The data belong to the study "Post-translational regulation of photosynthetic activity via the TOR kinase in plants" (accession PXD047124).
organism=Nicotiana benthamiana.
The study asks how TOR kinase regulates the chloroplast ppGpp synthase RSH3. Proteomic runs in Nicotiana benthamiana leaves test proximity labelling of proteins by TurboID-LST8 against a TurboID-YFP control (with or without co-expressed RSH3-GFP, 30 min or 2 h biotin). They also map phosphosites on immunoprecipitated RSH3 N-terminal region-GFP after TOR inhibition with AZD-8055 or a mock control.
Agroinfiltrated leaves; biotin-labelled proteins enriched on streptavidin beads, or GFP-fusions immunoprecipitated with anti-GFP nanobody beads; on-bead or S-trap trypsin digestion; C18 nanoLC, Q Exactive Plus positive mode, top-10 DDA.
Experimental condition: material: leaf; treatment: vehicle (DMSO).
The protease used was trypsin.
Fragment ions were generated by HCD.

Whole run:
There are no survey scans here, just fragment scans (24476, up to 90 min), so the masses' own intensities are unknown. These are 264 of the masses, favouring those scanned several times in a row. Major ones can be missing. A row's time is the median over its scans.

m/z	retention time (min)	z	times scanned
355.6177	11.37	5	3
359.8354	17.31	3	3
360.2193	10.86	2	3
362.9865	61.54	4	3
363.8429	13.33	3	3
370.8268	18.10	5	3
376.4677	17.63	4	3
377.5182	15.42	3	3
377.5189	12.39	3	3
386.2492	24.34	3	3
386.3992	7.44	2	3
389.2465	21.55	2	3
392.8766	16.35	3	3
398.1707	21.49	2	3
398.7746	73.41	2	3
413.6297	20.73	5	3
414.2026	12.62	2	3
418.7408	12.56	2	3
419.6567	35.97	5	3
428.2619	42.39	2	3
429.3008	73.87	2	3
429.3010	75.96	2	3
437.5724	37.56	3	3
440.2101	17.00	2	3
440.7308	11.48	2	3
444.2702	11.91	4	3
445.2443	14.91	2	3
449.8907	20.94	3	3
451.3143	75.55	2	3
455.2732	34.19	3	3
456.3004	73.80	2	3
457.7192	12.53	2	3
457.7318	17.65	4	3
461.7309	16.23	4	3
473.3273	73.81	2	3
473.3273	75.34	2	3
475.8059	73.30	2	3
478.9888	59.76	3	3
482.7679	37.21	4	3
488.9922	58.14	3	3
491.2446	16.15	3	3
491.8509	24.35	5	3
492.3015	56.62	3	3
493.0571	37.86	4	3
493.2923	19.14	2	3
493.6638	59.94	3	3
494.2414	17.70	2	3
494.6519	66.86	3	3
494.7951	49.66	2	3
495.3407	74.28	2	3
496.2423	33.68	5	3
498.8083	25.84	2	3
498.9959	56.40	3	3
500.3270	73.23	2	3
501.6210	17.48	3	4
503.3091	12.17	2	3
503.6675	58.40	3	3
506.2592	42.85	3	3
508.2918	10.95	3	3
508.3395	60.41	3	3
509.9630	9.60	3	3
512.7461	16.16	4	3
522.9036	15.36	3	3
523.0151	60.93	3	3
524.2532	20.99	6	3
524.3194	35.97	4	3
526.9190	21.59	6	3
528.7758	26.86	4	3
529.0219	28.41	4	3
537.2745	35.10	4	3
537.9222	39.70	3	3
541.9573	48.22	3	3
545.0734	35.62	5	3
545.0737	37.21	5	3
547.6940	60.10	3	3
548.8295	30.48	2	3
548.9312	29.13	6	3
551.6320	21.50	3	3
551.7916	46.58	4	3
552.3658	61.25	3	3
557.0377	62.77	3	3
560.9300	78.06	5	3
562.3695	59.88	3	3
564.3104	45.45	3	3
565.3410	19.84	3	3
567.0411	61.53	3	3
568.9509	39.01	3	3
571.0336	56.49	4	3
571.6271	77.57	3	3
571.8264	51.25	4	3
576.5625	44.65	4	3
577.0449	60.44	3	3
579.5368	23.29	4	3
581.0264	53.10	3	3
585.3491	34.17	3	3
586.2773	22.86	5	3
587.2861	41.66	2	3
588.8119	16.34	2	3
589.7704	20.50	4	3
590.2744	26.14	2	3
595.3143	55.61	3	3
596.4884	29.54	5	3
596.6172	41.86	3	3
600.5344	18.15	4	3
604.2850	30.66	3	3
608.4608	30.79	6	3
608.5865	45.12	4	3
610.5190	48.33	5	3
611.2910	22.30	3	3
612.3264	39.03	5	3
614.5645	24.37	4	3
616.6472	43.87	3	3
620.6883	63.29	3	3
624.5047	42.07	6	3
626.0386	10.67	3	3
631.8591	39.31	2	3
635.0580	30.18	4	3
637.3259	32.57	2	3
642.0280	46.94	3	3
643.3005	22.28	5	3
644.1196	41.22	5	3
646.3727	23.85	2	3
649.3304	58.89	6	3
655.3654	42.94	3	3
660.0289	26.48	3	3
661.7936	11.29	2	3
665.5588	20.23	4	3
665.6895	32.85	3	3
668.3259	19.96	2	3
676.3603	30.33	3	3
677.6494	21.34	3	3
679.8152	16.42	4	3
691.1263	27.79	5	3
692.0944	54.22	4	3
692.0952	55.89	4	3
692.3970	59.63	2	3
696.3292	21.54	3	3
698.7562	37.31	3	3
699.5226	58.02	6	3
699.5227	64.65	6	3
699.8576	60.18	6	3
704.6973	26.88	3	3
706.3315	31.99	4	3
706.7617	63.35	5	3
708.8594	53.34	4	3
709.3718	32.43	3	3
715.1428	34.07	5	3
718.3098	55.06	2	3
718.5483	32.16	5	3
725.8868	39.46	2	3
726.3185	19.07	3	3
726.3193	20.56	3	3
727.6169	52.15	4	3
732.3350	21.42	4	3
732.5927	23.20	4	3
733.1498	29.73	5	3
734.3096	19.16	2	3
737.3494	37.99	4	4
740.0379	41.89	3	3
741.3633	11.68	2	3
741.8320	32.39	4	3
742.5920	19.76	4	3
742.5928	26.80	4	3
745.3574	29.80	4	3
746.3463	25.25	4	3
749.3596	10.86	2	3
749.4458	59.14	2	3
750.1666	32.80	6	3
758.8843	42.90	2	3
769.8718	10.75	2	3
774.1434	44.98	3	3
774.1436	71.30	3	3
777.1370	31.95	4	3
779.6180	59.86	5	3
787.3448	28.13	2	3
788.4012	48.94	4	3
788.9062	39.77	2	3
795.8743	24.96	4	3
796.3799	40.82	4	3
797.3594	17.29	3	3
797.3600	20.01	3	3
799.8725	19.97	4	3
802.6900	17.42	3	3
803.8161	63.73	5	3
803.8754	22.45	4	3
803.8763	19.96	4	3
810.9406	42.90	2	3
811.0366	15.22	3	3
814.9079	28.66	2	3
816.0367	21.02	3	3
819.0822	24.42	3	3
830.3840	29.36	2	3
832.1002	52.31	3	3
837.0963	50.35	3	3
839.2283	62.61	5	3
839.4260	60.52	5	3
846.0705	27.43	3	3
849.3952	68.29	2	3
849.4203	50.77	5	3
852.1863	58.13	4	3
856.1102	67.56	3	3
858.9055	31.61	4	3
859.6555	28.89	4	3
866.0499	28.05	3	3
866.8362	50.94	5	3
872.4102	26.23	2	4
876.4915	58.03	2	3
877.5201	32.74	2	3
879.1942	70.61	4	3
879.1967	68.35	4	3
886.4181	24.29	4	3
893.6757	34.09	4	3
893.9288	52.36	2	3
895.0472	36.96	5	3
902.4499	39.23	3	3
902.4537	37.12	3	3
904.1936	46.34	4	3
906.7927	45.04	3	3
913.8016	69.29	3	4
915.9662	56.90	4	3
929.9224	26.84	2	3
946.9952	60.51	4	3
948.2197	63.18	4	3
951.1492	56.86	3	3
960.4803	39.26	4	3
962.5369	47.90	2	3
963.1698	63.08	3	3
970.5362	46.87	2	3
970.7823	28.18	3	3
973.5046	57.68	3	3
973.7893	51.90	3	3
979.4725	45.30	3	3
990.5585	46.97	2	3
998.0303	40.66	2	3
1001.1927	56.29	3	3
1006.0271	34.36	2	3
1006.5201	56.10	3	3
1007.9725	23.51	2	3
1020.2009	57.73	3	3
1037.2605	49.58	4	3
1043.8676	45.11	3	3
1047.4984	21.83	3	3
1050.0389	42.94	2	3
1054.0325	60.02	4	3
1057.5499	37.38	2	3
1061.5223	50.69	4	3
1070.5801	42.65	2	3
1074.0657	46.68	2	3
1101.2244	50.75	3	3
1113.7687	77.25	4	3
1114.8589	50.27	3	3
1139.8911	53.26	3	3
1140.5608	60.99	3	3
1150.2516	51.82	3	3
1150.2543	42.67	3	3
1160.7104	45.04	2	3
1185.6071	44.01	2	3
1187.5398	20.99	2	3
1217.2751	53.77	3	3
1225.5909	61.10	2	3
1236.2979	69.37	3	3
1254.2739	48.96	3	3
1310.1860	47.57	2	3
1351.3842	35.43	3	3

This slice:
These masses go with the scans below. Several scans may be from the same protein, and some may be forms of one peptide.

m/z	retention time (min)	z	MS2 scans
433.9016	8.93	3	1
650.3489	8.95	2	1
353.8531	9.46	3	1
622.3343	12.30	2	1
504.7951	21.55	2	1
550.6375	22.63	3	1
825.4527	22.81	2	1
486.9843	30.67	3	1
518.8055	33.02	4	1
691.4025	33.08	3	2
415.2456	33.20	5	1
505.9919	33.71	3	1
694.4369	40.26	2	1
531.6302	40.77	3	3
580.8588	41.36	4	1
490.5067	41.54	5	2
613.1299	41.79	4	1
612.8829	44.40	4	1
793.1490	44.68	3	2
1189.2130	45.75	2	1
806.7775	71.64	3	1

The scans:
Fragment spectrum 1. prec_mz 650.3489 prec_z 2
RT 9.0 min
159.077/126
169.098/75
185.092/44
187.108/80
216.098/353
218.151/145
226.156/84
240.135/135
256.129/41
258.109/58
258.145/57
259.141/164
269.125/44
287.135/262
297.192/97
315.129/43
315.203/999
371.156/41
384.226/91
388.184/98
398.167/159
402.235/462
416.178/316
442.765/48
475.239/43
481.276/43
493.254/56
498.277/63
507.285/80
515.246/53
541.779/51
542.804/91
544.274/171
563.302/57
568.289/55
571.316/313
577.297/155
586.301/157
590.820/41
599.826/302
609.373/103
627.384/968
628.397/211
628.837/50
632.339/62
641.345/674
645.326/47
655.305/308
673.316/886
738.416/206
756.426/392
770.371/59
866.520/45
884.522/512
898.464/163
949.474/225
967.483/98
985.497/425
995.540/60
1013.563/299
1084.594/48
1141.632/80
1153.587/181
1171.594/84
Leading candidate: (+57.02)-TGAEKEPKSPAK (confidence 85%) / other (confidence 15%)
Protein: Histone H2A (LOC104218071, A0A1U7VWI1, Nicotiana sylvestris)
Peaks accounted for: 159.077 is b1, 169.098 is PA internal, 185.092 is SP internal, 216.098 is b2, 218.151 is y2, 226.156 is PK internal, 240.135 is EK-H2O internal, 256.129 is SPA internal, 258.109 is GAE internal, 258.145 is EK internal, 259.141 is a3, 269.125 is b3-H2O, 287.135 is b3, 297.192 is y3-H2O, 315.203 is y3, 384.226 is y4-H2O, 388.184 is a4, 398.167 is b4-H2O, 402.235 is y4, 416.178 is b4, 442.765 is y8++, 481.276 is PKSPA internal, 493.254 is b9++, 498.277 is y9-H2O++, 507.285 is y9++, 541.779 is b10++, 542.804 is y10++, 544.274 is b5, 568.289 is b11-H2O++, 571.316 is y11++, 577.297 is b11++, 609.373 is y6-H2O, 627.384 is y6, 641.345 is p-H2O++, 645.326 is a6, 655.305 is b6-H2O, 673.316 is b6, 738.416 is y7-H2O, 756.426 is y7, 770.371 is b7, 884.522 is y8, 898.464 is b8, 967.483 is b9-H2O, 985.497 is b9, 1013.563 is y9, 1084.594 is y10, 1141.632 is y11, 1153.587 is b11

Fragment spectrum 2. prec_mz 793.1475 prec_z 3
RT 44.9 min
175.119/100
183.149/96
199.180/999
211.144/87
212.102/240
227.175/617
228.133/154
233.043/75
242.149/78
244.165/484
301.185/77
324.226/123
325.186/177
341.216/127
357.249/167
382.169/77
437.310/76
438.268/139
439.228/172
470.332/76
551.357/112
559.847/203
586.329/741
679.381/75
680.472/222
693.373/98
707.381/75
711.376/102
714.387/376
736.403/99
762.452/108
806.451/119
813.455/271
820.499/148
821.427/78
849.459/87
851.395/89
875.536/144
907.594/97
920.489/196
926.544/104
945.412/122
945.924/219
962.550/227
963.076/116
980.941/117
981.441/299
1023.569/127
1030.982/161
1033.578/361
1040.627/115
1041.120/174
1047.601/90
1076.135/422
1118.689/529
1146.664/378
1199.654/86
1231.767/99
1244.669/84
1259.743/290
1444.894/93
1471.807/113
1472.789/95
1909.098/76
Leading candidate: LLAGVTIAH(+57.02)GGVLPNINPILLPK (confidence 65%) / other (confidence 35%)
Protein: Histone H2A (LOC104218071, A0A1U7VWI1, Nicotiana sylvestris), if the peptide is right
Peaks accounted for: 183.149 is LP-CO internal, 199.180 is a2, 211.144 is LP internal, 212.102 is PN internal, 227.175 is b2, 228.133 is NI internal, 242.149 is LAG internal, 244.165 is y2, 324.226 is PIL internal, 325.186 is LPN internal, 341.216 is LAGV internal, 357.249 is y3, 437.310 is PILL internal, 438.268 is LPNI internal, 439.228 is PNIN internal, 470.332 is y4, 559.847 is y10++, 680.472 is y6, 907.594 is y8, 1040.627 is y20++, 1041.120 is y20++ isotope, 1047.601 is b11, 1076.135 is y21++, 1118.689 is y10, 1146.664 is b12, 1231.767 is y11, 1259.743 is b13, 1444.894 is y14

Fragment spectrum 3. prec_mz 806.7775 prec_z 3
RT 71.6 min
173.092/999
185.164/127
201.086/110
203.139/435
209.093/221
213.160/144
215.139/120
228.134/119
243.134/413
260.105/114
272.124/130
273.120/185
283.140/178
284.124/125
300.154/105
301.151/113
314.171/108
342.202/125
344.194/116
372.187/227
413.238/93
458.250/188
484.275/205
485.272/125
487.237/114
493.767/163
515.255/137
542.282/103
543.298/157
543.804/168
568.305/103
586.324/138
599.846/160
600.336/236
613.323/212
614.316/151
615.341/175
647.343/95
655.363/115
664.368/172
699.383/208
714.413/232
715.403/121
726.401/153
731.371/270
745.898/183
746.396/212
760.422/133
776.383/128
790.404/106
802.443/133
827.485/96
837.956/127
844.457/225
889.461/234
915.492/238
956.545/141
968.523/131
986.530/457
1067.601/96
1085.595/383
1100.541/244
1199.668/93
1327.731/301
Leading candidate: VGSGAPVYLAAVLEYLAAEVLELA (confidence 90%)
Protein: Histone H2A (LOC104218071, A0A1U7VWI1, Nicotiana sylvestris)
Peaks accounted for: 203.139 is y2, 272.124 is AAE internal, 273.120 is GSGA internal, 283.140 is b4-H2O, 300.154 is AEV internal, 301.151 is b4, 314.171 is y3-H2O, 342.202 is VLE internal, 344.194 is a5, 372.187 is b5, 413.238 is AVLE internal, 568.305 is b7, 655.363 is y6-H2O, 726.401 is y7-H2O, 731.371 is b8, 844.457 is b9, 915.492 is b10, 968.523 is b11-H2O, 986.530 is b11, 1085.595 is b12, 1327.731 is b14

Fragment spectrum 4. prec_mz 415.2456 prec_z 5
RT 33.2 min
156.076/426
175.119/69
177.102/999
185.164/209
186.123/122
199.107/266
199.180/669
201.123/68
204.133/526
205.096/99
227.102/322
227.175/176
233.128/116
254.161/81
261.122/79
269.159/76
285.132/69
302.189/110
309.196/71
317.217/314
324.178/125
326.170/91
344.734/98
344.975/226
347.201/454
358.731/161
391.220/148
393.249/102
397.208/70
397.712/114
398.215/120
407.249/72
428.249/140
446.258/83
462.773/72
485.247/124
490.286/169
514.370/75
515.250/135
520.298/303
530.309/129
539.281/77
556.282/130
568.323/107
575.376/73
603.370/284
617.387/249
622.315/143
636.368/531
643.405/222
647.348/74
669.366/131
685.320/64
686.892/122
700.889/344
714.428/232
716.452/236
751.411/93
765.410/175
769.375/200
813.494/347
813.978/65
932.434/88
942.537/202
Leading candidate: IIPRHVLLAVRNDEELGK (confidence 90%)
Protein: Histone H2A (LOC104218071, A0A1U7VWI1, Nicotiana sylvestris)
Peaks accounted for: 186.123 is y2-H2O, 199.180 is a2, 204.133 is y2, 227.175 is b2, 309.196 is b5++, 317.217 is y3, 358.731 is b6++, 391.220 is PRH internal, 428.249 is y4-H2O, 446.258 is y4, 485.247 is VRND internal, 490.286 is PRHV internal, 603.370 is PRHVL internal, 617.387 is b5, 716.452 is b6, 813.978 is b14++

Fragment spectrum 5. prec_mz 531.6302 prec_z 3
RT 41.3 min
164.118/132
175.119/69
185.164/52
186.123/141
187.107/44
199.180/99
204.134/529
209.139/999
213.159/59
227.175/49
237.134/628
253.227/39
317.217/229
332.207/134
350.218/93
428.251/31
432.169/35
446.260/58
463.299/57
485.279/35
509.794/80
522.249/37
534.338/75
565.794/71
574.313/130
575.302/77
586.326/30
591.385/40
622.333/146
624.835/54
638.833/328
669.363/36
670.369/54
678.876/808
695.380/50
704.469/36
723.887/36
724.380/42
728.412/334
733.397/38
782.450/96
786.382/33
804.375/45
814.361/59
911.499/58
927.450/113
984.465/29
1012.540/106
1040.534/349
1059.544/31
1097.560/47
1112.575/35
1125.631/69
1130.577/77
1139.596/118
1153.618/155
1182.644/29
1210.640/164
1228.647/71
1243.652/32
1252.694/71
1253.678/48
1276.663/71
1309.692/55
Compared with scan 4, the neutral mass is about 479.32 Da lighter. Shared peaks include that scan's y2, y3 and y4. Shifted by that mass, divided by the ion's charge: that scan's b6 to 237.134 (b2 here), b14++ to 574.313 (b10++ here).
Leading candidate: HVLLAVRNDEELGK (confidence 99%)
Protein: Histone H2A (LOC104218071, A0A1U7VWI1, Nicotiana sylvestris)
Peaks accounted for: 185.164 is VL-CO internal, 186.123 is y2-H2O, 187.107 is y2-NH3, 199.180 is LL-CO internal, 204.134 is y2, 209.139 is a2, 213.159 is VL internal, 227.175 is LL internal, 237.134 is b2, 317.217 is y3, 332.207 is b3-H2O, 350.218 is b3, 428.251 is y4-H2O, 446.260 is y4, 463.299 is b4, 509.794 is b9++, 534.338 is b5, 565.794 is y10++, 574.313 is b10++, 575.302 is y5, 622.333 is y11++, 638.833 is b11++, 670.369 is y12-NH3++, 678.876 is y12++, 695.380 is b12++, 723.887 is b13++, 728.412 is y13++, 804.375 is y7, 1059.544 is y9, 1112.575 is y10-H2O, 1130.577 is y10, 1243.652 is y11, 1276.663 is b11

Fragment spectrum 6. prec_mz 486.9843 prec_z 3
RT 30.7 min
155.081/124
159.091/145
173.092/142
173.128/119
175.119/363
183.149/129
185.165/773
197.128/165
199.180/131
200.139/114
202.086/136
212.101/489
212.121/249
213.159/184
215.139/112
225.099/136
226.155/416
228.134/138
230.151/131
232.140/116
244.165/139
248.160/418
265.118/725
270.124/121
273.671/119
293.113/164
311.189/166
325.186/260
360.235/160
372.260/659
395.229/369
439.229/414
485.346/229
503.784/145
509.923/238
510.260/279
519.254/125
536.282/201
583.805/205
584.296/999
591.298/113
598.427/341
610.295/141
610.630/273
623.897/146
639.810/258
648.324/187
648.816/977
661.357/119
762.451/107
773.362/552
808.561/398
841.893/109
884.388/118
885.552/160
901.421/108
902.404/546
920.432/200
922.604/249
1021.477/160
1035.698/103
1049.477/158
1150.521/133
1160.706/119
Leading candidate: VLPNINPILLPKK (confidence 98%)
Protein: Histone H2A (LOC104218071, A0A1U7VWI1, Nicotiana sylvestris)
Peaks accounted for: 185.165 is a2, 213.159 is b2, 372.260 is y3, 485.346 is y4, 598.427 is y5, 623.897 is y11++, 808.561 is y7, 922.604 is y8, 1035.698 is y9

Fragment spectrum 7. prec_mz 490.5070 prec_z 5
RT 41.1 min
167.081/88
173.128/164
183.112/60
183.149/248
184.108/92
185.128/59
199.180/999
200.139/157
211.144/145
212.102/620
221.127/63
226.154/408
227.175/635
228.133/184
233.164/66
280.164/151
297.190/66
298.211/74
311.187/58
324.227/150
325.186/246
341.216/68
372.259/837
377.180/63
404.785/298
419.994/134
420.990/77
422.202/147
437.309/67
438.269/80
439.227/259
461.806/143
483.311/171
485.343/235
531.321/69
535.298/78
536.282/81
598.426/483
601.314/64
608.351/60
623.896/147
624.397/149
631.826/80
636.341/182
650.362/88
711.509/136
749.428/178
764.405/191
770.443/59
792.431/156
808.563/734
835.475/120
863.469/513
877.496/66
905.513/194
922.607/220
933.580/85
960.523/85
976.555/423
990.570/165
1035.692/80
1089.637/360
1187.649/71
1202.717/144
Compared with scan 6, the neutral mass is about 989.57 Da heavier. Shared peaks include that scan's y3, y4, y5, y7, y8, y9 and y11++. Moved by the same mass: scan 6's b2 to 1202.717 (b13 here).
Leading candidate: LLAGVTIAHGGVLPNINPILLPKK (confidence 99%)
Protein: Histone H2A (LOC104218071, A0A1U7VWI1, Nicotiana sylvestris)
Peaks accounted for: 183.149 is LP-CO internal, 184.108 is PN-CO internal, 185.128 is LA internal, 199.180 is a2, 200.139 is NI-CO internal, 211.144 is LP internal, 212.102 is PN internal, 226.154 is PK internal, 227.175 is b2, 228.133 is NI internal, 298.211 is b3, 324.227 is PIL internal, 325.186 is LPN internal, 341.216 is LAGV internal, 372.259 is y3, 404.785 is y7++, 437.309 is PILL internal, 438.269 is LPNI internal, 439.227 is PNIN internal, 461.806 is y8++, 485.343 is y4, 536.282 is PNINP internal, 598.426 is y5, 623.896 is y11++, 624.397 is y11++ isotope, 711.509 is y6, 808.563 is y7, 922.607 is y8, 990.570 is b11, 1035.692 is y9, 1089.637 is b12, 1202.717 is b13

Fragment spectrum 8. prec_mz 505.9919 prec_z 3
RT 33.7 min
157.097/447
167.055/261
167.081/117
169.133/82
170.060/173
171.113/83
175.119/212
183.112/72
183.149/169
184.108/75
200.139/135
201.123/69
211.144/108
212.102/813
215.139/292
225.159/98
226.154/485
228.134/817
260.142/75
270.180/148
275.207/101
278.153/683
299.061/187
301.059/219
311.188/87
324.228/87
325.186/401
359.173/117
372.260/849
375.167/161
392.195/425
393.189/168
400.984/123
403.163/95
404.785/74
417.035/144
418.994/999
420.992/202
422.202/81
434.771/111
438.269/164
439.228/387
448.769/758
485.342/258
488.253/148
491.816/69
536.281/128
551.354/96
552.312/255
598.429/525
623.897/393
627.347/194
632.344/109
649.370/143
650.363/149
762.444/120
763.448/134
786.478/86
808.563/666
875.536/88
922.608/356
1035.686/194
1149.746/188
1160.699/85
Against scan 6, this peptide measures about 57.02 Da heavier. Recurring here: that scan's y3, y4, y5, y7, y8, y9 and y11++. Moved by the same mass: that scan's b2 to 270.180 (b3 here).
Leading candidate: GVLPNINPILLPKK (confidence 99%)
Protein: Histone H2A (LOC104218071, A0A1U7VWI1, Nicotiana sylvestris)
Peaks accounted for: 157.097 is b2, 270.180 is b3, 275.207 is y2, 324.228 is PIL internal, 325.186 is LPN internal, 372.260 is y3, 404.785 is y7++, 438.269 is LPNI internal, 439.228 is PNIN internal, 485.342 is y4, 536.281 is PNINP internal, 598.429 is y5, 623.897 is y11++, 808.563 is y7, 922.608 is y8, 1035.686 is y9

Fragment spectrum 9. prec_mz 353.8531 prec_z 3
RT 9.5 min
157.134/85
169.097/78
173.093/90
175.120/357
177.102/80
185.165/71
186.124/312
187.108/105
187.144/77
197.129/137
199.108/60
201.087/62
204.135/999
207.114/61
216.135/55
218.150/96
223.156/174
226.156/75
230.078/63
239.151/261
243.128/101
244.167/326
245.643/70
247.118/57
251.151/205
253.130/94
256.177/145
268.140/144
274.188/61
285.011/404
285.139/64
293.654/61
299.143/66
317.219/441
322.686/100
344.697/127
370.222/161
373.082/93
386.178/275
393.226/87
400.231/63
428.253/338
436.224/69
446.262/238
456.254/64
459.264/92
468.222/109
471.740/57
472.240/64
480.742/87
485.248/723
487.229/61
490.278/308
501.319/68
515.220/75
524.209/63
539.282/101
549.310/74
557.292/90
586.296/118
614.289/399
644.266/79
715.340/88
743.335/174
Relative to scan 5, this peptide measures about 533.33 Da lighter. Shared peaks include scan 5's y2, y3 and y4. Moved by the same mass, divided by the ion's charge: scan 5's b9++ to 243.128 (b4++ here), b11 to 743.335 (b6 here).
Leading candidate: VRNDEELGK (confidence 99%)
Protein: Histone H2A (LOC104218071, A0A1U7VWI1, Nicotiana sylvestris)
Peaks accounted for: 177.102 is b3-NH3++, 186.124 is y2-H2O, 187.108 is y2-NH3, 204.135 is y2, 230.078 is ND internal, 239.151 is b2-NH3, 243.128 is b4++, 256.177 is b2, 317.219 is y3, 370.222 is b3, 386.178 is RND internal, 428.253 is y4-H2O, 446.262 is y4, 468.222 is b4-NH3, 471.740 is y8-H2O++, 472.240 is y8-H2O++ isotope, 480.742 is y8++, 485.248 is b4, 515.220 is RNDE internal, 557.292 is y5-H2O, 586.296 is a5, 614.289 is b5, 715.340 is a6, 743.335 is b6

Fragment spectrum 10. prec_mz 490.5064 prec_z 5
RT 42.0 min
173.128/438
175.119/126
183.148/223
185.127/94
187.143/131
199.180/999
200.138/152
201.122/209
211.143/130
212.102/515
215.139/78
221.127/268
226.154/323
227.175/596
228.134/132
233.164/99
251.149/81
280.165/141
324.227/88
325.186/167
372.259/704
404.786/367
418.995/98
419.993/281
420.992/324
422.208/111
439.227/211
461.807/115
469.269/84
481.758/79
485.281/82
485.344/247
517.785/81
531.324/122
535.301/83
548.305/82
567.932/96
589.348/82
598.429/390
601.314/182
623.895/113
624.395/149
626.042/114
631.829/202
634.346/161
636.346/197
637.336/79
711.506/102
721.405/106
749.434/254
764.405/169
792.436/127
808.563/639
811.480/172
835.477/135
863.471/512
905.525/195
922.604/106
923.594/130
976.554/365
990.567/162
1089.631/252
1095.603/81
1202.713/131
The same precursor as scan 7. Recurring here: that scan's y4, y5, y6, y7, y7++, y8, y8++ and y11++.
Leading candidate: LLAGVTIAHGGVLPNINPILLPKK (confidence 90%)
Protein: Histone H2A (LOC104218071, A0A1U7VWI1, Nicotiana sylvestris)
Peaks accounted for: 199.180 is a2, 227.175 is b2, 228.134 is AGV internal, 324.227 is PIL internal, 325.186 is LPN internal, 372.259 is y3, 404.786 is y7++, 439.227 is PNIN internal, 461.807 is y8++, 485.344 is y4, 598.429 is y5, 623.895 is y11++, 624.395 is y11++ isotope, 711.506 is y6, 808.563 is y7, 922.604 is y8, 990.567 is b11, 1089.631 is b12, 1202.713 is b13

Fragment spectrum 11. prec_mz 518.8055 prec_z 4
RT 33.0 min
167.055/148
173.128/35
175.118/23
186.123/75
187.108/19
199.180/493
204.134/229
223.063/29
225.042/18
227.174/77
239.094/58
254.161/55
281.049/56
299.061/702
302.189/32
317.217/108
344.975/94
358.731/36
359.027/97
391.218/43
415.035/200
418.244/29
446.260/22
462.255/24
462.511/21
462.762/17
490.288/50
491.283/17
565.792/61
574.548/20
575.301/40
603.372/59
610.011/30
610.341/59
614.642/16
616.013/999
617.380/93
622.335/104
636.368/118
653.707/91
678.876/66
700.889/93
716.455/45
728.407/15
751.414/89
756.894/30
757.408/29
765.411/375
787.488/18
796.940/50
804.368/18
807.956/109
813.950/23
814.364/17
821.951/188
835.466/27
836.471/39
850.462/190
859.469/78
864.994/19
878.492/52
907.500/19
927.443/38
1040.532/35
Same neutral mass as scan 4, at another charge and at about the same time. Recurring here: that scan's b2, b5, b6, b6++, y2, y3 and y4.
Leading candidate: IIPRHVLLAVRNDEELGK (confidence 99%)
Protein: Histone H2A (LOC104218071, A0A1U7VWI1, Nicotiana sylvestris)
Peaks accounted for: 186.123 is y2-H2O, 187.108 is y2-NH3, 199.180 is a2, 204.134 is y2, 227.174 is b2, 254.161 is PR internal, 317.217 is y3, 358.731 is b6++, 391.218 is PRH internal, 446.260 is y4, 490.288 is PRHV internal, 565.792 is y10++, 575.301 is y5, 603.372 is PRHVL internal, 616.013 is y16+++, 617.380 is b5, 622.335 is y11++, 653.707 is y17+++, 678.876 is y12++, 716.455 is b6, 728.407 is y13++, 796.940 is y14++, 804.368 is y7, 878.492 is b15++

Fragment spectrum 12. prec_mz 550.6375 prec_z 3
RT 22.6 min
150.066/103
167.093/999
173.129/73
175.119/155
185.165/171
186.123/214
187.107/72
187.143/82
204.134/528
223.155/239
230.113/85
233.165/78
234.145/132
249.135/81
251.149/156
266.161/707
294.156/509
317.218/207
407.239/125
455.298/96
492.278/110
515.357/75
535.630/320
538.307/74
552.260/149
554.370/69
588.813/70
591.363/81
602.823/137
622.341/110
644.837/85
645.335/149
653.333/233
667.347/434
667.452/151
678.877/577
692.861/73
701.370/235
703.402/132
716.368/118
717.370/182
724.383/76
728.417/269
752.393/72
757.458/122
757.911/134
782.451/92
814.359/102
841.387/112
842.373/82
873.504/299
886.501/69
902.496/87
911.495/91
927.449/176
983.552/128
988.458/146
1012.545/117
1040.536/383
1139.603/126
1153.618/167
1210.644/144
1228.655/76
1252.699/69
Relative to scan 5, this peptide measures about 57.02 Da heavier. Shared peaks include that scan's y2, y3, y11++, y12++ and y13++. Shifted by that mass, divided by the ion's charge: that scan's b2 to 294.156, b3 to 407.239, b5 to 591.363, b9++ to 538.307, b10++ to 602.823.
Leading candidate: (+57.02)-HVLLAVRNDEELGK (confidence 55%) / H(+57.02)VLLAVRNDEELGK (confidence 35%)
Same sequence; the site is what is uncertain.
Protein: Histone H2A (LOC104218071, A0A1U7VWI1, Nicotiana sylvestris)
Peaks accounted for under the best match: 167.093 is a1, 186.123 is y2-H2O, 187.107 is y2-NH3, 204.134 is y2, 266.161 is a2, 294.156 is b2, 317.218 is y3, 407.239 is b3, 538.307 is b9++, 591.363 is b5, 602.823 is b10++, 622.341 is y11++, 667.347 is b11++, 678.877 is y12++, 728.417 is y13++, 752.393 is b13++

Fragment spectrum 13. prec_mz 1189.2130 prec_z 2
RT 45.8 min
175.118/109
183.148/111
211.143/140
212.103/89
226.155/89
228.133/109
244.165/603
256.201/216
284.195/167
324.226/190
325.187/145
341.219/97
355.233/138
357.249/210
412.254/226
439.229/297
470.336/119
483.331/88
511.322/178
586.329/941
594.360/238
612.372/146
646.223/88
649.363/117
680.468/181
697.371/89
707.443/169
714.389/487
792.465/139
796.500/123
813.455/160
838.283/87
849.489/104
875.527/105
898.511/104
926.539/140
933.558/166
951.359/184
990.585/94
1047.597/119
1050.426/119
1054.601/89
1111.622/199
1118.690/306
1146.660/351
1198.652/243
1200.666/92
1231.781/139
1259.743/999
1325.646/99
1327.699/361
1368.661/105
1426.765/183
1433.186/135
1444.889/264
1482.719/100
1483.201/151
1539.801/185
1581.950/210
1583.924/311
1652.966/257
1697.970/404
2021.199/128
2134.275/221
Leading candidate: (+57.02)-LLAGVTIAHGGVLPNINPILLPK (confidence 60%) / other (confidence 40%)
Protein: Histone H2A (LOC104218071, A0A1U7VWI1, Nicotiana sylvestris), if the peptide is right
Peaks accounted for: 183.148 is LP-CO internal, 211.143 is LP internal, 212.103 is PN internal, 226.155 is y2-H2O, 228.133 is NI internal, 244.165 is y2, 256.201 is a2, 284.195 is b2, 324.226 is PIL internal, 325.187 is LPN internal, 341.219 is LAGV internal, 355.233 is b3, 357.249 is y3, 412.254 is b4, 439.229 is PNIN internal, 470.336 is y4, 483.331 is a5, 511.322 is b5, 594.360 is b6-H2O, 612.372 is b6, 649.363 is PNINPI internal, 680.468 is y6, 707.443 is b7-H2O, 792.465 is b16++, 796.500 is b8, 849.489 is b17++, 933.558 is b9, 990.585 is b10, 1047.597 is b11, 1118.690 is y10, 1146.660 is b12, 1231.781 is y11, 1259.743 is b13, 1444.889 is y14, 1581.950 is y15, 1583.924 is b16, 1652.966 is y16, 1697.970 is b17, 2021.199 is b20, 2134.275 is b21

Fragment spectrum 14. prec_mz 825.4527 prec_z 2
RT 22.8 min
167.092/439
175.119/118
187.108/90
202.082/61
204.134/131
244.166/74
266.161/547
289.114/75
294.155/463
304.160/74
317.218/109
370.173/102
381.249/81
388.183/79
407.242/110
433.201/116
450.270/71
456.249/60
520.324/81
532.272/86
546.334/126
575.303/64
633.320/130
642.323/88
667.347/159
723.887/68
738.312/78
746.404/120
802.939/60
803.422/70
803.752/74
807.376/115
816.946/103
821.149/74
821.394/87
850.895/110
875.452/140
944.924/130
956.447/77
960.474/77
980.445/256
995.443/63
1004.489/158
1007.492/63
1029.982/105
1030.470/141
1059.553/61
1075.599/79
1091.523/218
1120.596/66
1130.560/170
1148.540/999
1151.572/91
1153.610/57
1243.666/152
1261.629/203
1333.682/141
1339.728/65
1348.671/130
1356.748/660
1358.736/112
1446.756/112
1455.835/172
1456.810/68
Leading candidate: H(+57.02)VLLAVRNDEELGK (confidence 40%) / (+57.02)-HVLLAVRNDEELGK (confidence 35%) / other (confidence 25%)
Same sequence; the site is what is uncertain.
Protein: Histone H2A (LOC104218071, A0A1U7VWI1, Nicotiana sylvestris), if the peptide is right
Peaks accounted for under the best match: 167.092 is a1, 187.108 is y2-NH3, 204.134 is y2, 266.161 is a2, 294.155 is b2, 317.218 is y3, 407.242 is b3, 520.324 is b4, 575.303 is y5, 667.347 is b11++, 723.887 is b12++, 816.946 is p-NH3++, 960.474 is y8, 1059.553 is y9, 1075.599 is b9, 1243.666 is y11, 1333.682 is b11, 1339.728 is y12-NH3, 1356.748 is y12, 1446.756 is b12

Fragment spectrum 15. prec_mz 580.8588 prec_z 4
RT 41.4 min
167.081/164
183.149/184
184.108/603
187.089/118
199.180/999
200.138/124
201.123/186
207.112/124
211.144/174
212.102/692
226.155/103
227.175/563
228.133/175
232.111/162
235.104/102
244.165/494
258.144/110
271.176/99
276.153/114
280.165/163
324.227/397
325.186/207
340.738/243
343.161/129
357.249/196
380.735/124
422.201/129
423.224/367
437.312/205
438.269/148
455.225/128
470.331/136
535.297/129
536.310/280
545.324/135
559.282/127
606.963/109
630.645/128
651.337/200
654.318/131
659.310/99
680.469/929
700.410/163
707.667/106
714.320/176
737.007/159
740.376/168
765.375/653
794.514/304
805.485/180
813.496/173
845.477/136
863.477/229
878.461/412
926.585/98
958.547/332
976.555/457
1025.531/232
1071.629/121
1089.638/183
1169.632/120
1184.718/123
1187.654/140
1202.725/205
Relative to scan 10, this peptide measures about 128.09 Da lighter. Shared peaks include that scan's b2, b12 and b13. Shifted by that mass, divided by the ion's charge: that scan's y3 to 244.165 (y2 here), y4 to 357.249 (y3 here), y5 to 470.331 (y4 here), y7 to 680.469 (y6 here), y7++ to 340.738 (y6++ here).
Leading candidate: LLAGVTIAHGGVLPNINPILLPK (confidence 90%)
Protein: Histone H2A (LOC104218071, A0A1U7VWI1, Nicotiana sylvestris)
Peaks accounted for: 199.180 is a2, 226.155 is y2-H2O, 227.175 is b2, 228.133 is AGV internal, 244.165 is y2, 258.144 is GVT internal, 324.227 is PIL internal, 325.186 is LPN internal, 340.738 is y6++, 357.249 is y3, 437.312 is PILL internal, 438.269 is LPNI internal, 470.331 is y4, 545.324 is b12++, 680.469 is y6, 794.514 is y7, 1071.629 is b12-H2O, 1089.638 is b12, 1184.718 is b13-H2O, 1202.725 is b13

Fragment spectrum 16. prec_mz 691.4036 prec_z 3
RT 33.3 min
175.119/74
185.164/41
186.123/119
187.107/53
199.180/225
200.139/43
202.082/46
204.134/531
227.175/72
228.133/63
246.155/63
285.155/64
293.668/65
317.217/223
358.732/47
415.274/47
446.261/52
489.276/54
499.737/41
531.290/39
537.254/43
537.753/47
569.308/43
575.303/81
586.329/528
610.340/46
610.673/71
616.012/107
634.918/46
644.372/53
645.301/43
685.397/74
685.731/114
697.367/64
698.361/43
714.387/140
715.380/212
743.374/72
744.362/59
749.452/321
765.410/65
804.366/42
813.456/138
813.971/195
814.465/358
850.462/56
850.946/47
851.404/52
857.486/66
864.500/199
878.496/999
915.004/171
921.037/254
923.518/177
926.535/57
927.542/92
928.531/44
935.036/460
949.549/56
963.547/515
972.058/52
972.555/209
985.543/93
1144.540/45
The same neutral mass as scan 4, in a different charge state and at about the same time. The peaks in common include that scan's b2, b6++, b14++, y2, y3 and y4.
Leading candidate: IIPRHVLLAVRNDEELGK (confidence 99%)
Protein: Histone H2A (LOC104218071, A0A1U7VWI1, Nicotiana sylvestris)
Peaks accounted for: 186.123 is y2-H2O, 187.107 is y2-NH3, 199.180 is a2, 204.134 is y2, 227.175 is b2, 317.217 is y3, 358.732 is b6++, 415.274 is b7++, 446.261 is y4, 575.303 is y5, 616.012 is y16+++, 634.918 is b11++, 685.397 is p-H2O+++, 685.731 is p-NH3+++, 749.452 is b13++, 804.366 is y7, 813.971 is b14++, 878.496 is b15++, 915.004 is y16-NH3++, 923.518 is y16++, 935.036 is b16++, 963.547 is b17++

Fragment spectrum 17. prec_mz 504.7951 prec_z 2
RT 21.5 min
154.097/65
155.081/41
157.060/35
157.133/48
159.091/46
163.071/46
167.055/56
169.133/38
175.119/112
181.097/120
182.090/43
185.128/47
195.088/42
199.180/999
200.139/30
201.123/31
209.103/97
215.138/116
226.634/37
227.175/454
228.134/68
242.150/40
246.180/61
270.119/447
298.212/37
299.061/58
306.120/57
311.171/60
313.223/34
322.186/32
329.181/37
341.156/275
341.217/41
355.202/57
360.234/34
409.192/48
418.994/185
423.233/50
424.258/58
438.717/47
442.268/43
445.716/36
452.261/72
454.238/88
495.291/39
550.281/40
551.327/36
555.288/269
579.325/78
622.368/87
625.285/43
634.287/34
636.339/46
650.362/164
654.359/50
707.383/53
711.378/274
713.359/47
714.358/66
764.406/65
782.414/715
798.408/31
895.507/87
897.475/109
Leading candidate: LLAGVTIAHGG (confidence 99%)
Protein: Histone H2A (LOC104218071, A0A1U7VWI1, Nicotiana sylvestris)
Peaks accounted for: 157.133 is LA-CO internal, 185.128 is LA internal, 195.088 is HG internal, 199.180 is a2, 201.123 is VT internal, 209.103 is AH internal, 215.138 is TI internal, 227.175 is b2, 228.134 is AGV internal, 242.150 is LAG internal, 270.119 is y3, 298.212 is b3, 322.186 is IAH internal, 329.181 is AGVT internal, 341.156 is y4, 341.217 is LAGV internal, 423.233 is TIAH internal, 454.238 is y5, 555.288 is y6, 636.339 is y7-H2O, 654.359 is y7, 711.378 is y8, 764.406 is y9-H2O, 782.414 is y9, 895.507 is y10

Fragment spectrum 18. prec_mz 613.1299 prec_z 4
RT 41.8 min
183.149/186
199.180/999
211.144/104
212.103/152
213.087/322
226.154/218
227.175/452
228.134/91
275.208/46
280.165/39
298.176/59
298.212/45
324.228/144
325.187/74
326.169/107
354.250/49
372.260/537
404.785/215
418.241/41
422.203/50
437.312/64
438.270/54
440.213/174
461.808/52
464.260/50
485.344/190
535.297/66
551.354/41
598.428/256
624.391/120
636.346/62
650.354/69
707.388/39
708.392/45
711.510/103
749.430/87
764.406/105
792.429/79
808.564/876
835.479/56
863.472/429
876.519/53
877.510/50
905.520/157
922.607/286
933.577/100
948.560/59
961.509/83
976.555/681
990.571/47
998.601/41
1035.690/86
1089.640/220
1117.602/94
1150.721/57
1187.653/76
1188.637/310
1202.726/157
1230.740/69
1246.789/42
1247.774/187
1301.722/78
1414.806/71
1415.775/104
Relative to scan 7, the neutral mass is about 0.99 Da heavier. Recurring here: scan 7's y4, y5, y6, y7, y7++, y8, y8++ and y9. Shifted by that mass, divided by the ion's charge: that scan's y11++ to 624.391.
Leading candidate: LLAGVTIAHGGVLPN(+0.98)INPILLPKK (confidence 98%)
Protein: Histone H2A (LOC104218071, A0A1U7VWI1, Nicotiana sylvestris)
Peaks accounted for: 183.149 is LP-CO internal, 199.180 is a2, 211.144 is LP internal, 212.103 is NP internal, 213.087 is PN(+0.98) internal, 226.154 is PK internal, 227.175 is b2, 228.134 is IN internal, 275.208 is y2, 298.212 is b3, 324.228 is PIL internal, 325.187 is INP internal, 326.169 is LPN(+0.98) internal, 354.250 is y3-H2O, 372.260 is y3, 404.785 is y7++, 437.312 is PILL internal, 438.270 is INPI internal, 440.213 is PN(+0.98)IN internal, 461.808 is y8++, 485.344 is y4, 598.428 is y5, 624.391 is y11++, 650.354 is PN(+0.98)INPI internal, 711.510 is y6, 808.564 is y7, 922.607 is y8, 990.571 is b11, 998.601 is y19++, 1035.690 is y9, 1089.640 is b12, 1150.721 is y10, 1202.726 is b13, 1230.740 is y11-NH3, 1247.774 is y11, 1414.806 is b15

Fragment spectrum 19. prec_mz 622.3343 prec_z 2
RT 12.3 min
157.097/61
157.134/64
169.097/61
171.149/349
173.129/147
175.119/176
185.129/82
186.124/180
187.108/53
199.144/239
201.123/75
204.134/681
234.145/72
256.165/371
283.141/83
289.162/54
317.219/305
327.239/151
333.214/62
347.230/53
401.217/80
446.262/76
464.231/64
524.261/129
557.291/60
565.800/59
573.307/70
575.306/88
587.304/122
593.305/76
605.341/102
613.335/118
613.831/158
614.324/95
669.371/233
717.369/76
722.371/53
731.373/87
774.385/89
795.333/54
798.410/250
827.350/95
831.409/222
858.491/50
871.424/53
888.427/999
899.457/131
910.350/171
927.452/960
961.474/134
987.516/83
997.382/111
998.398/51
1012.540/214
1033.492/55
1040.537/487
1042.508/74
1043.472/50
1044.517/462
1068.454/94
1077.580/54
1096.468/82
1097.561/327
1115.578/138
Compared with scan 9, this peptide measures about 184.12 Da heavier. Recurring here: that scan's y2, y3 and y4. Shifted by that mass: that scan's b4 to 669.371 (b6 here), b5 to 798.410 (b7 here), b6 to 927.452 (b8 here).
Leading candidate: LAVRNDEELGK (confidence 99%)
Protein: Histone H2A (LOC104218071, A0A1U7VWI1, Nicotiana sylvestris)
Peaks accounted for: 157.134 is a2, 185.129 is b2, 186.124 is y2-H2O, 187.108 is y2-NH3, 204.134 is y2, 317.219 is y3, 446.262 is y4, 464.231 is b8++, 557.291 is y5-H2O, 565.800 is y10++, 575.306 is y5, 613.335 is p-H2O++, 613.831 is p-NH3++, 669.371 is b6, 798.410 is b7, 899.457 is a8, 927.452 is b8, 1012.540 is a9, 1040.537 is b9, 1042.508 is y9-NH3, 1097.561 is b10

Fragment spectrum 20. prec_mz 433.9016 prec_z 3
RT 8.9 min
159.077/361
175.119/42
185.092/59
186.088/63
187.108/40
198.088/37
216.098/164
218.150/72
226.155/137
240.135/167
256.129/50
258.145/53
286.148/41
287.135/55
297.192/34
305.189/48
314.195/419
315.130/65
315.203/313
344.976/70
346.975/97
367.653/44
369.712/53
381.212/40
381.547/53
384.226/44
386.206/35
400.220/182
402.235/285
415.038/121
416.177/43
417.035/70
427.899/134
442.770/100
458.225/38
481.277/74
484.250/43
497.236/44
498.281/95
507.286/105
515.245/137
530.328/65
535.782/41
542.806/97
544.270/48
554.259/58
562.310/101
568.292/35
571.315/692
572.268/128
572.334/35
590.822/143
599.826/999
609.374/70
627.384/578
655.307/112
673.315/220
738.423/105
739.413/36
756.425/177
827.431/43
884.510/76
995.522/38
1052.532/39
The same neutral mass as scan 1, in a different charge state and at about the same time. Shared peaks include that scan's y2, y3, y4, y6, y7, y9++, y10++ and y11++.
Leading candidate: (+57.02)-TGAEKEPKSPAK (confidence 85%) / other (confidence 15%)
Protein: Histone H2A (LOC104218071, A0A1U7VWI1, Nicotiana sylvestris)
Peaks accounted for: 159.077 is b1, 185.092 is SP internal, 198.088 is b2-H2O, 216.098 is b2, 218.150 is y2, 226.155 is PK internal, 240.135 is EK-H2O internal, 256.129 is SPA internal, 258.145 is EK internal, 287.135 is b3, 297.192 is y3-H2O, 305.189 is y6-H2O++, 314.195 is y6++, 315.203 is y3, 369.712 is y7-H2O++, 381.212 is y11+++, 381.547 is y11+++ isotope, 384.226 is y4-H2O, 386.206 is GAEK internal, 402.235 is y4, 416.177 is b4, 427.899 is p-H2O+++, 458.225 is AEKE internal, 481.277 is PKSPA internal, 484.250 is b9-H2O++, 498.281 is y9-H2O++, 507.286 is y9++, 530.328 is y5, 542.806 is y10++, 544.270 is b5, 562.310 is y11-H2O++, 568.292 is b11-H2O++, 571.315 is y11++, 609.374 is y6-H2O, 627.384 is y6, 655.307 is b6-H2O, 673.315 is b6, 756.425 is y7

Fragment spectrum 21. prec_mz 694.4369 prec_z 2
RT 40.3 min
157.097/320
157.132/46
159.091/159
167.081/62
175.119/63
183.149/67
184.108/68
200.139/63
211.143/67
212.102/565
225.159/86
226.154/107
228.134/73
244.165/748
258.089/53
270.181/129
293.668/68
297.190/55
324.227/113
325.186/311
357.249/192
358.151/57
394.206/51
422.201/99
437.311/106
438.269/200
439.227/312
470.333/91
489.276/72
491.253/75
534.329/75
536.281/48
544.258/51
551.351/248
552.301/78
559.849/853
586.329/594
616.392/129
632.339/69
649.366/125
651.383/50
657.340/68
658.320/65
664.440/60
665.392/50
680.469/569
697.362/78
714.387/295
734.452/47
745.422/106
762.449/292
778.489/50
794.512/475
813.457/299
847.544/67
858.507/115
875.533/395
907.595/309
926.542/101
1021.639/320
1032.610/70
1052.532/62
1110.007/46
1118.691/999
Compared with scan 8, the neutral mass is about 128.09 Da lighter. Recurring here: that scan's b2 and b3. Shifted by that mass: scan 8's y3 to 244.165 (y2 here), y4 to 357.249 (y3 here), y5 to 470.333 (y4 here), y7 to 680.469 (y6 here), y8 to 794.512 (y7 here).
Leading candidate: GVLPNINPILLPK (confidence 99%)
Protein: Histone H2A (LOC104218071, A0A1U7VWI1, Nicotiana sylvestris)
Peaks accounted for: 157.097 is b2, 183.149 is LP-CO internal, 184.108 is PN-CO internal, 200.139 is NI-CO internal, 211.143 is LP internal, 212.102 is PN internal, 226.154 is y2-H2O, 228.134 is NI internal, 244.165 is y2, 270.181 is b3, 324.227 is PIL internal, 325.186 is LPN internal, 357.249 is y3, 437.311 is PILL internal, 438.269 is LPNI internal, 439.227 is PNIN internal, 470.333 is y4, 536.281 is PNINP internal, 559.849 is y10++, 616.392 is y11++, 649.366 is PNINPI internal, 680.469 is y6, 794.512 is y7, 907.595 is y8, 1021.639 is y9, 1118.691 is y10

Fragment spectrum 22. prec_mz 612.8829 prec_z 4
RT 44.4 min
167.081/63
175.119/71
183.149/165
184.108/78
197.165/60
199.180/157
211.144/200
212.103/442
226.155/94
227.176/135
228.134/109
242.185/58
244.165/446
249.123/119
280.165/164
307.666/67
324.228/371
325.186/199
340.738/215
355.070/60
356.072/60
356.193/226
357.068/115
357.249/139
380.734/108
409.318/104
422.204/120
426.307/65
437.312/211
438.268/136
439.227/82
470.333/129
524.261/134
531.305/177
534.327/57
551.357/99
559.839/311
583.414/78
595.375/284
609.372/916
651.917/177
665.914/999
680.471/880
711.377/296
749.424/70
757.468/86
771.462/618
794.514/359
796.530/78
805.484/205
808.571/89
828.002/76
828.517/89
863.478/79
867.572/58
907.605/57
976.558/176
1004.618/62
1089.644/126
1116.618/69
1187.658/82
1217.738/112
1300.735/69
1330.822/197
Against scan 15, this peptide measures about 128.10 Da heavier. Shared peaks include scan 15's y2, y3, y4, y6, y6++ and y7. Moved by the same mass, divided by the ion's charge: scan 15's b12 to 1217.738 (b13 here), b12++ to 609.372 (b13++ here), b13 to 1330.822 (b14 here).
Leading candidate: KLLAGVTIAHGGVLPNINPILLPK (confidence 99%)
Protein: Histone H2A (LOC104218071, A0A1U7VWI1, Nicotiana sylvestris)
Peaks accounted for: 183.149 is LP-CO internal, 184.108 is PN-CO internal, 199.180 is LL-CO internal, 211.144 is LP internal, 212.103 is PN internal, 226.155 is y2-H2O, 227.176 is LL internal, 228.134 is NI internal, 242.185 is b2, 244.165 is y2, 324.228 is PIL internal, 325.186 is LPN internal, 340.738 is y6++, 357.249 is y3, 426.307 is b4, 437.312 is PILL internal, 438.268 is LPNI internal, 439.227 is PNIN internal, 470.333 is y4, 559.839 is b12++, 583.414 is y5, 609.372 is b13++, 665.914 is b14++, 680.471 is y6, 771.462 is b16++, 794.514 is y7, 796.530 is b8, 828.002 is b17++, 867.572 is b9, 907.605 is y8, 1004.618 is b10, 1217.738 is b13, 1330.822 is b14

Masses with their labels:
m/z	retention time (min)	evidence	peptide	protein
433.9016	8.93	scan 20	(+57.02)-TGAEKEPKSPAK	Histone H2A (A0A1U7VWI1)
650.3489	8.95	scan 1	(+57.02)-TGAEKEPKSPAK	Histone H2A (A0A1U7VWI1)
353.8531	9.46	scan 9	VRNDEELGK	Histone H2A (A0A1U7VWI1)
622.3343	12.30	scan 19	LAVRNDEELGK	Histone H2A (A0A1U7VWI1)
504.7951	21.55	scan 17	LLAGVTIAHGG	Histone H2A (A0A1U7VWI1)
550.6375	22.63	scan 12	(+57.02)-HVLLAVRNDEELGK (site uncertain)	Histone H2A (A0A1U7VWI1)
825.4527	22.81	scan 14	H(+57.02)VLLAVRNDEELGK (only a guess)	Histone H2A (A0A1U7VWI1), if the peptide is right
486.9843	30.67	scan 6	VLPNINPILLPKK	Histone H2A (A0A1U7VWI1)
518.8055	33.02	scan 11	IIPRHVLLAVRNDEELGK	Histone H2A (A0A1U7VWI1)
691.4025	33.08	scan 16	IIPRHVLLAVRNDEELGK	Histone H2A (A0A1U7VWI1)
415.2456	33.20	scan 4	IIPRHVLLAVRNDEELGK	Histone H2A (A0A1U7VWI1)
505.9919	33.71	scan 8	GVLPNINPILLPKK	Histone H2A (A0A1U7VWI1)
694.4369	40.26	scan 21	GVLPNINPILLPK	Histone H2A (A0A1U7VWI1)
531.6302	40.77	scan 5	HVLLAVRNDEELGK	Histone H2A (A0A1U7VWI1)
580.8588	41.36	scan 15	LLAGVTIAHGGVLPNINPILLPK	Histone H2A (A0A1U7VWI1)
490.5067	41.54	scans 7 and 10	LLAGVTIAHGGVLPNINPILLPKK	Histone H2A (A0A1U7VWI1)
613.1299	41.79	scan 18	LLAGVTIAHGGVLPN(+0.98)INPILLPKK	Histone H2A (A0A1U7VWI1)
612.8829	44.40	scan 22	KLLAGVTIAHGGVLPNINPILLPK	Histone H2A (A0A1U7VWI1)
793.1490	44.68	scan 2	LLAGVTIAH(+57.02)GGVLPNINPILLPK (uncertain)	Histone H2A (A0A1U7VWI1), if the peptide is right
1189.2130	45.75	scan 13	(+57.02)-LLAGVTIAHGGVLPNINPILLPK (uncertain)	Histone H2A (A0A1U7VWI1), if the peptide is right
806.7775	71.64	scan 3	VGSGAPVYLAAVLEYLAAEVLELA	Histone H2A (A0A1U7VWI1)

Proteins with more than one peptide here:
- Scans 1, 3, 4, 5, 6, 7, 8, 9, 10, 11, 12, 15, 16, 17, 18, 19, 20, 21 and 22: 13 peptides of Histone H2A (LOC104218071, A0A1U7VWI1, Nicotiana sylvestris). These scans cover residues 52-75 and 87-140 of its 150 residues. Scans 2, 13 and 14 may belong here too.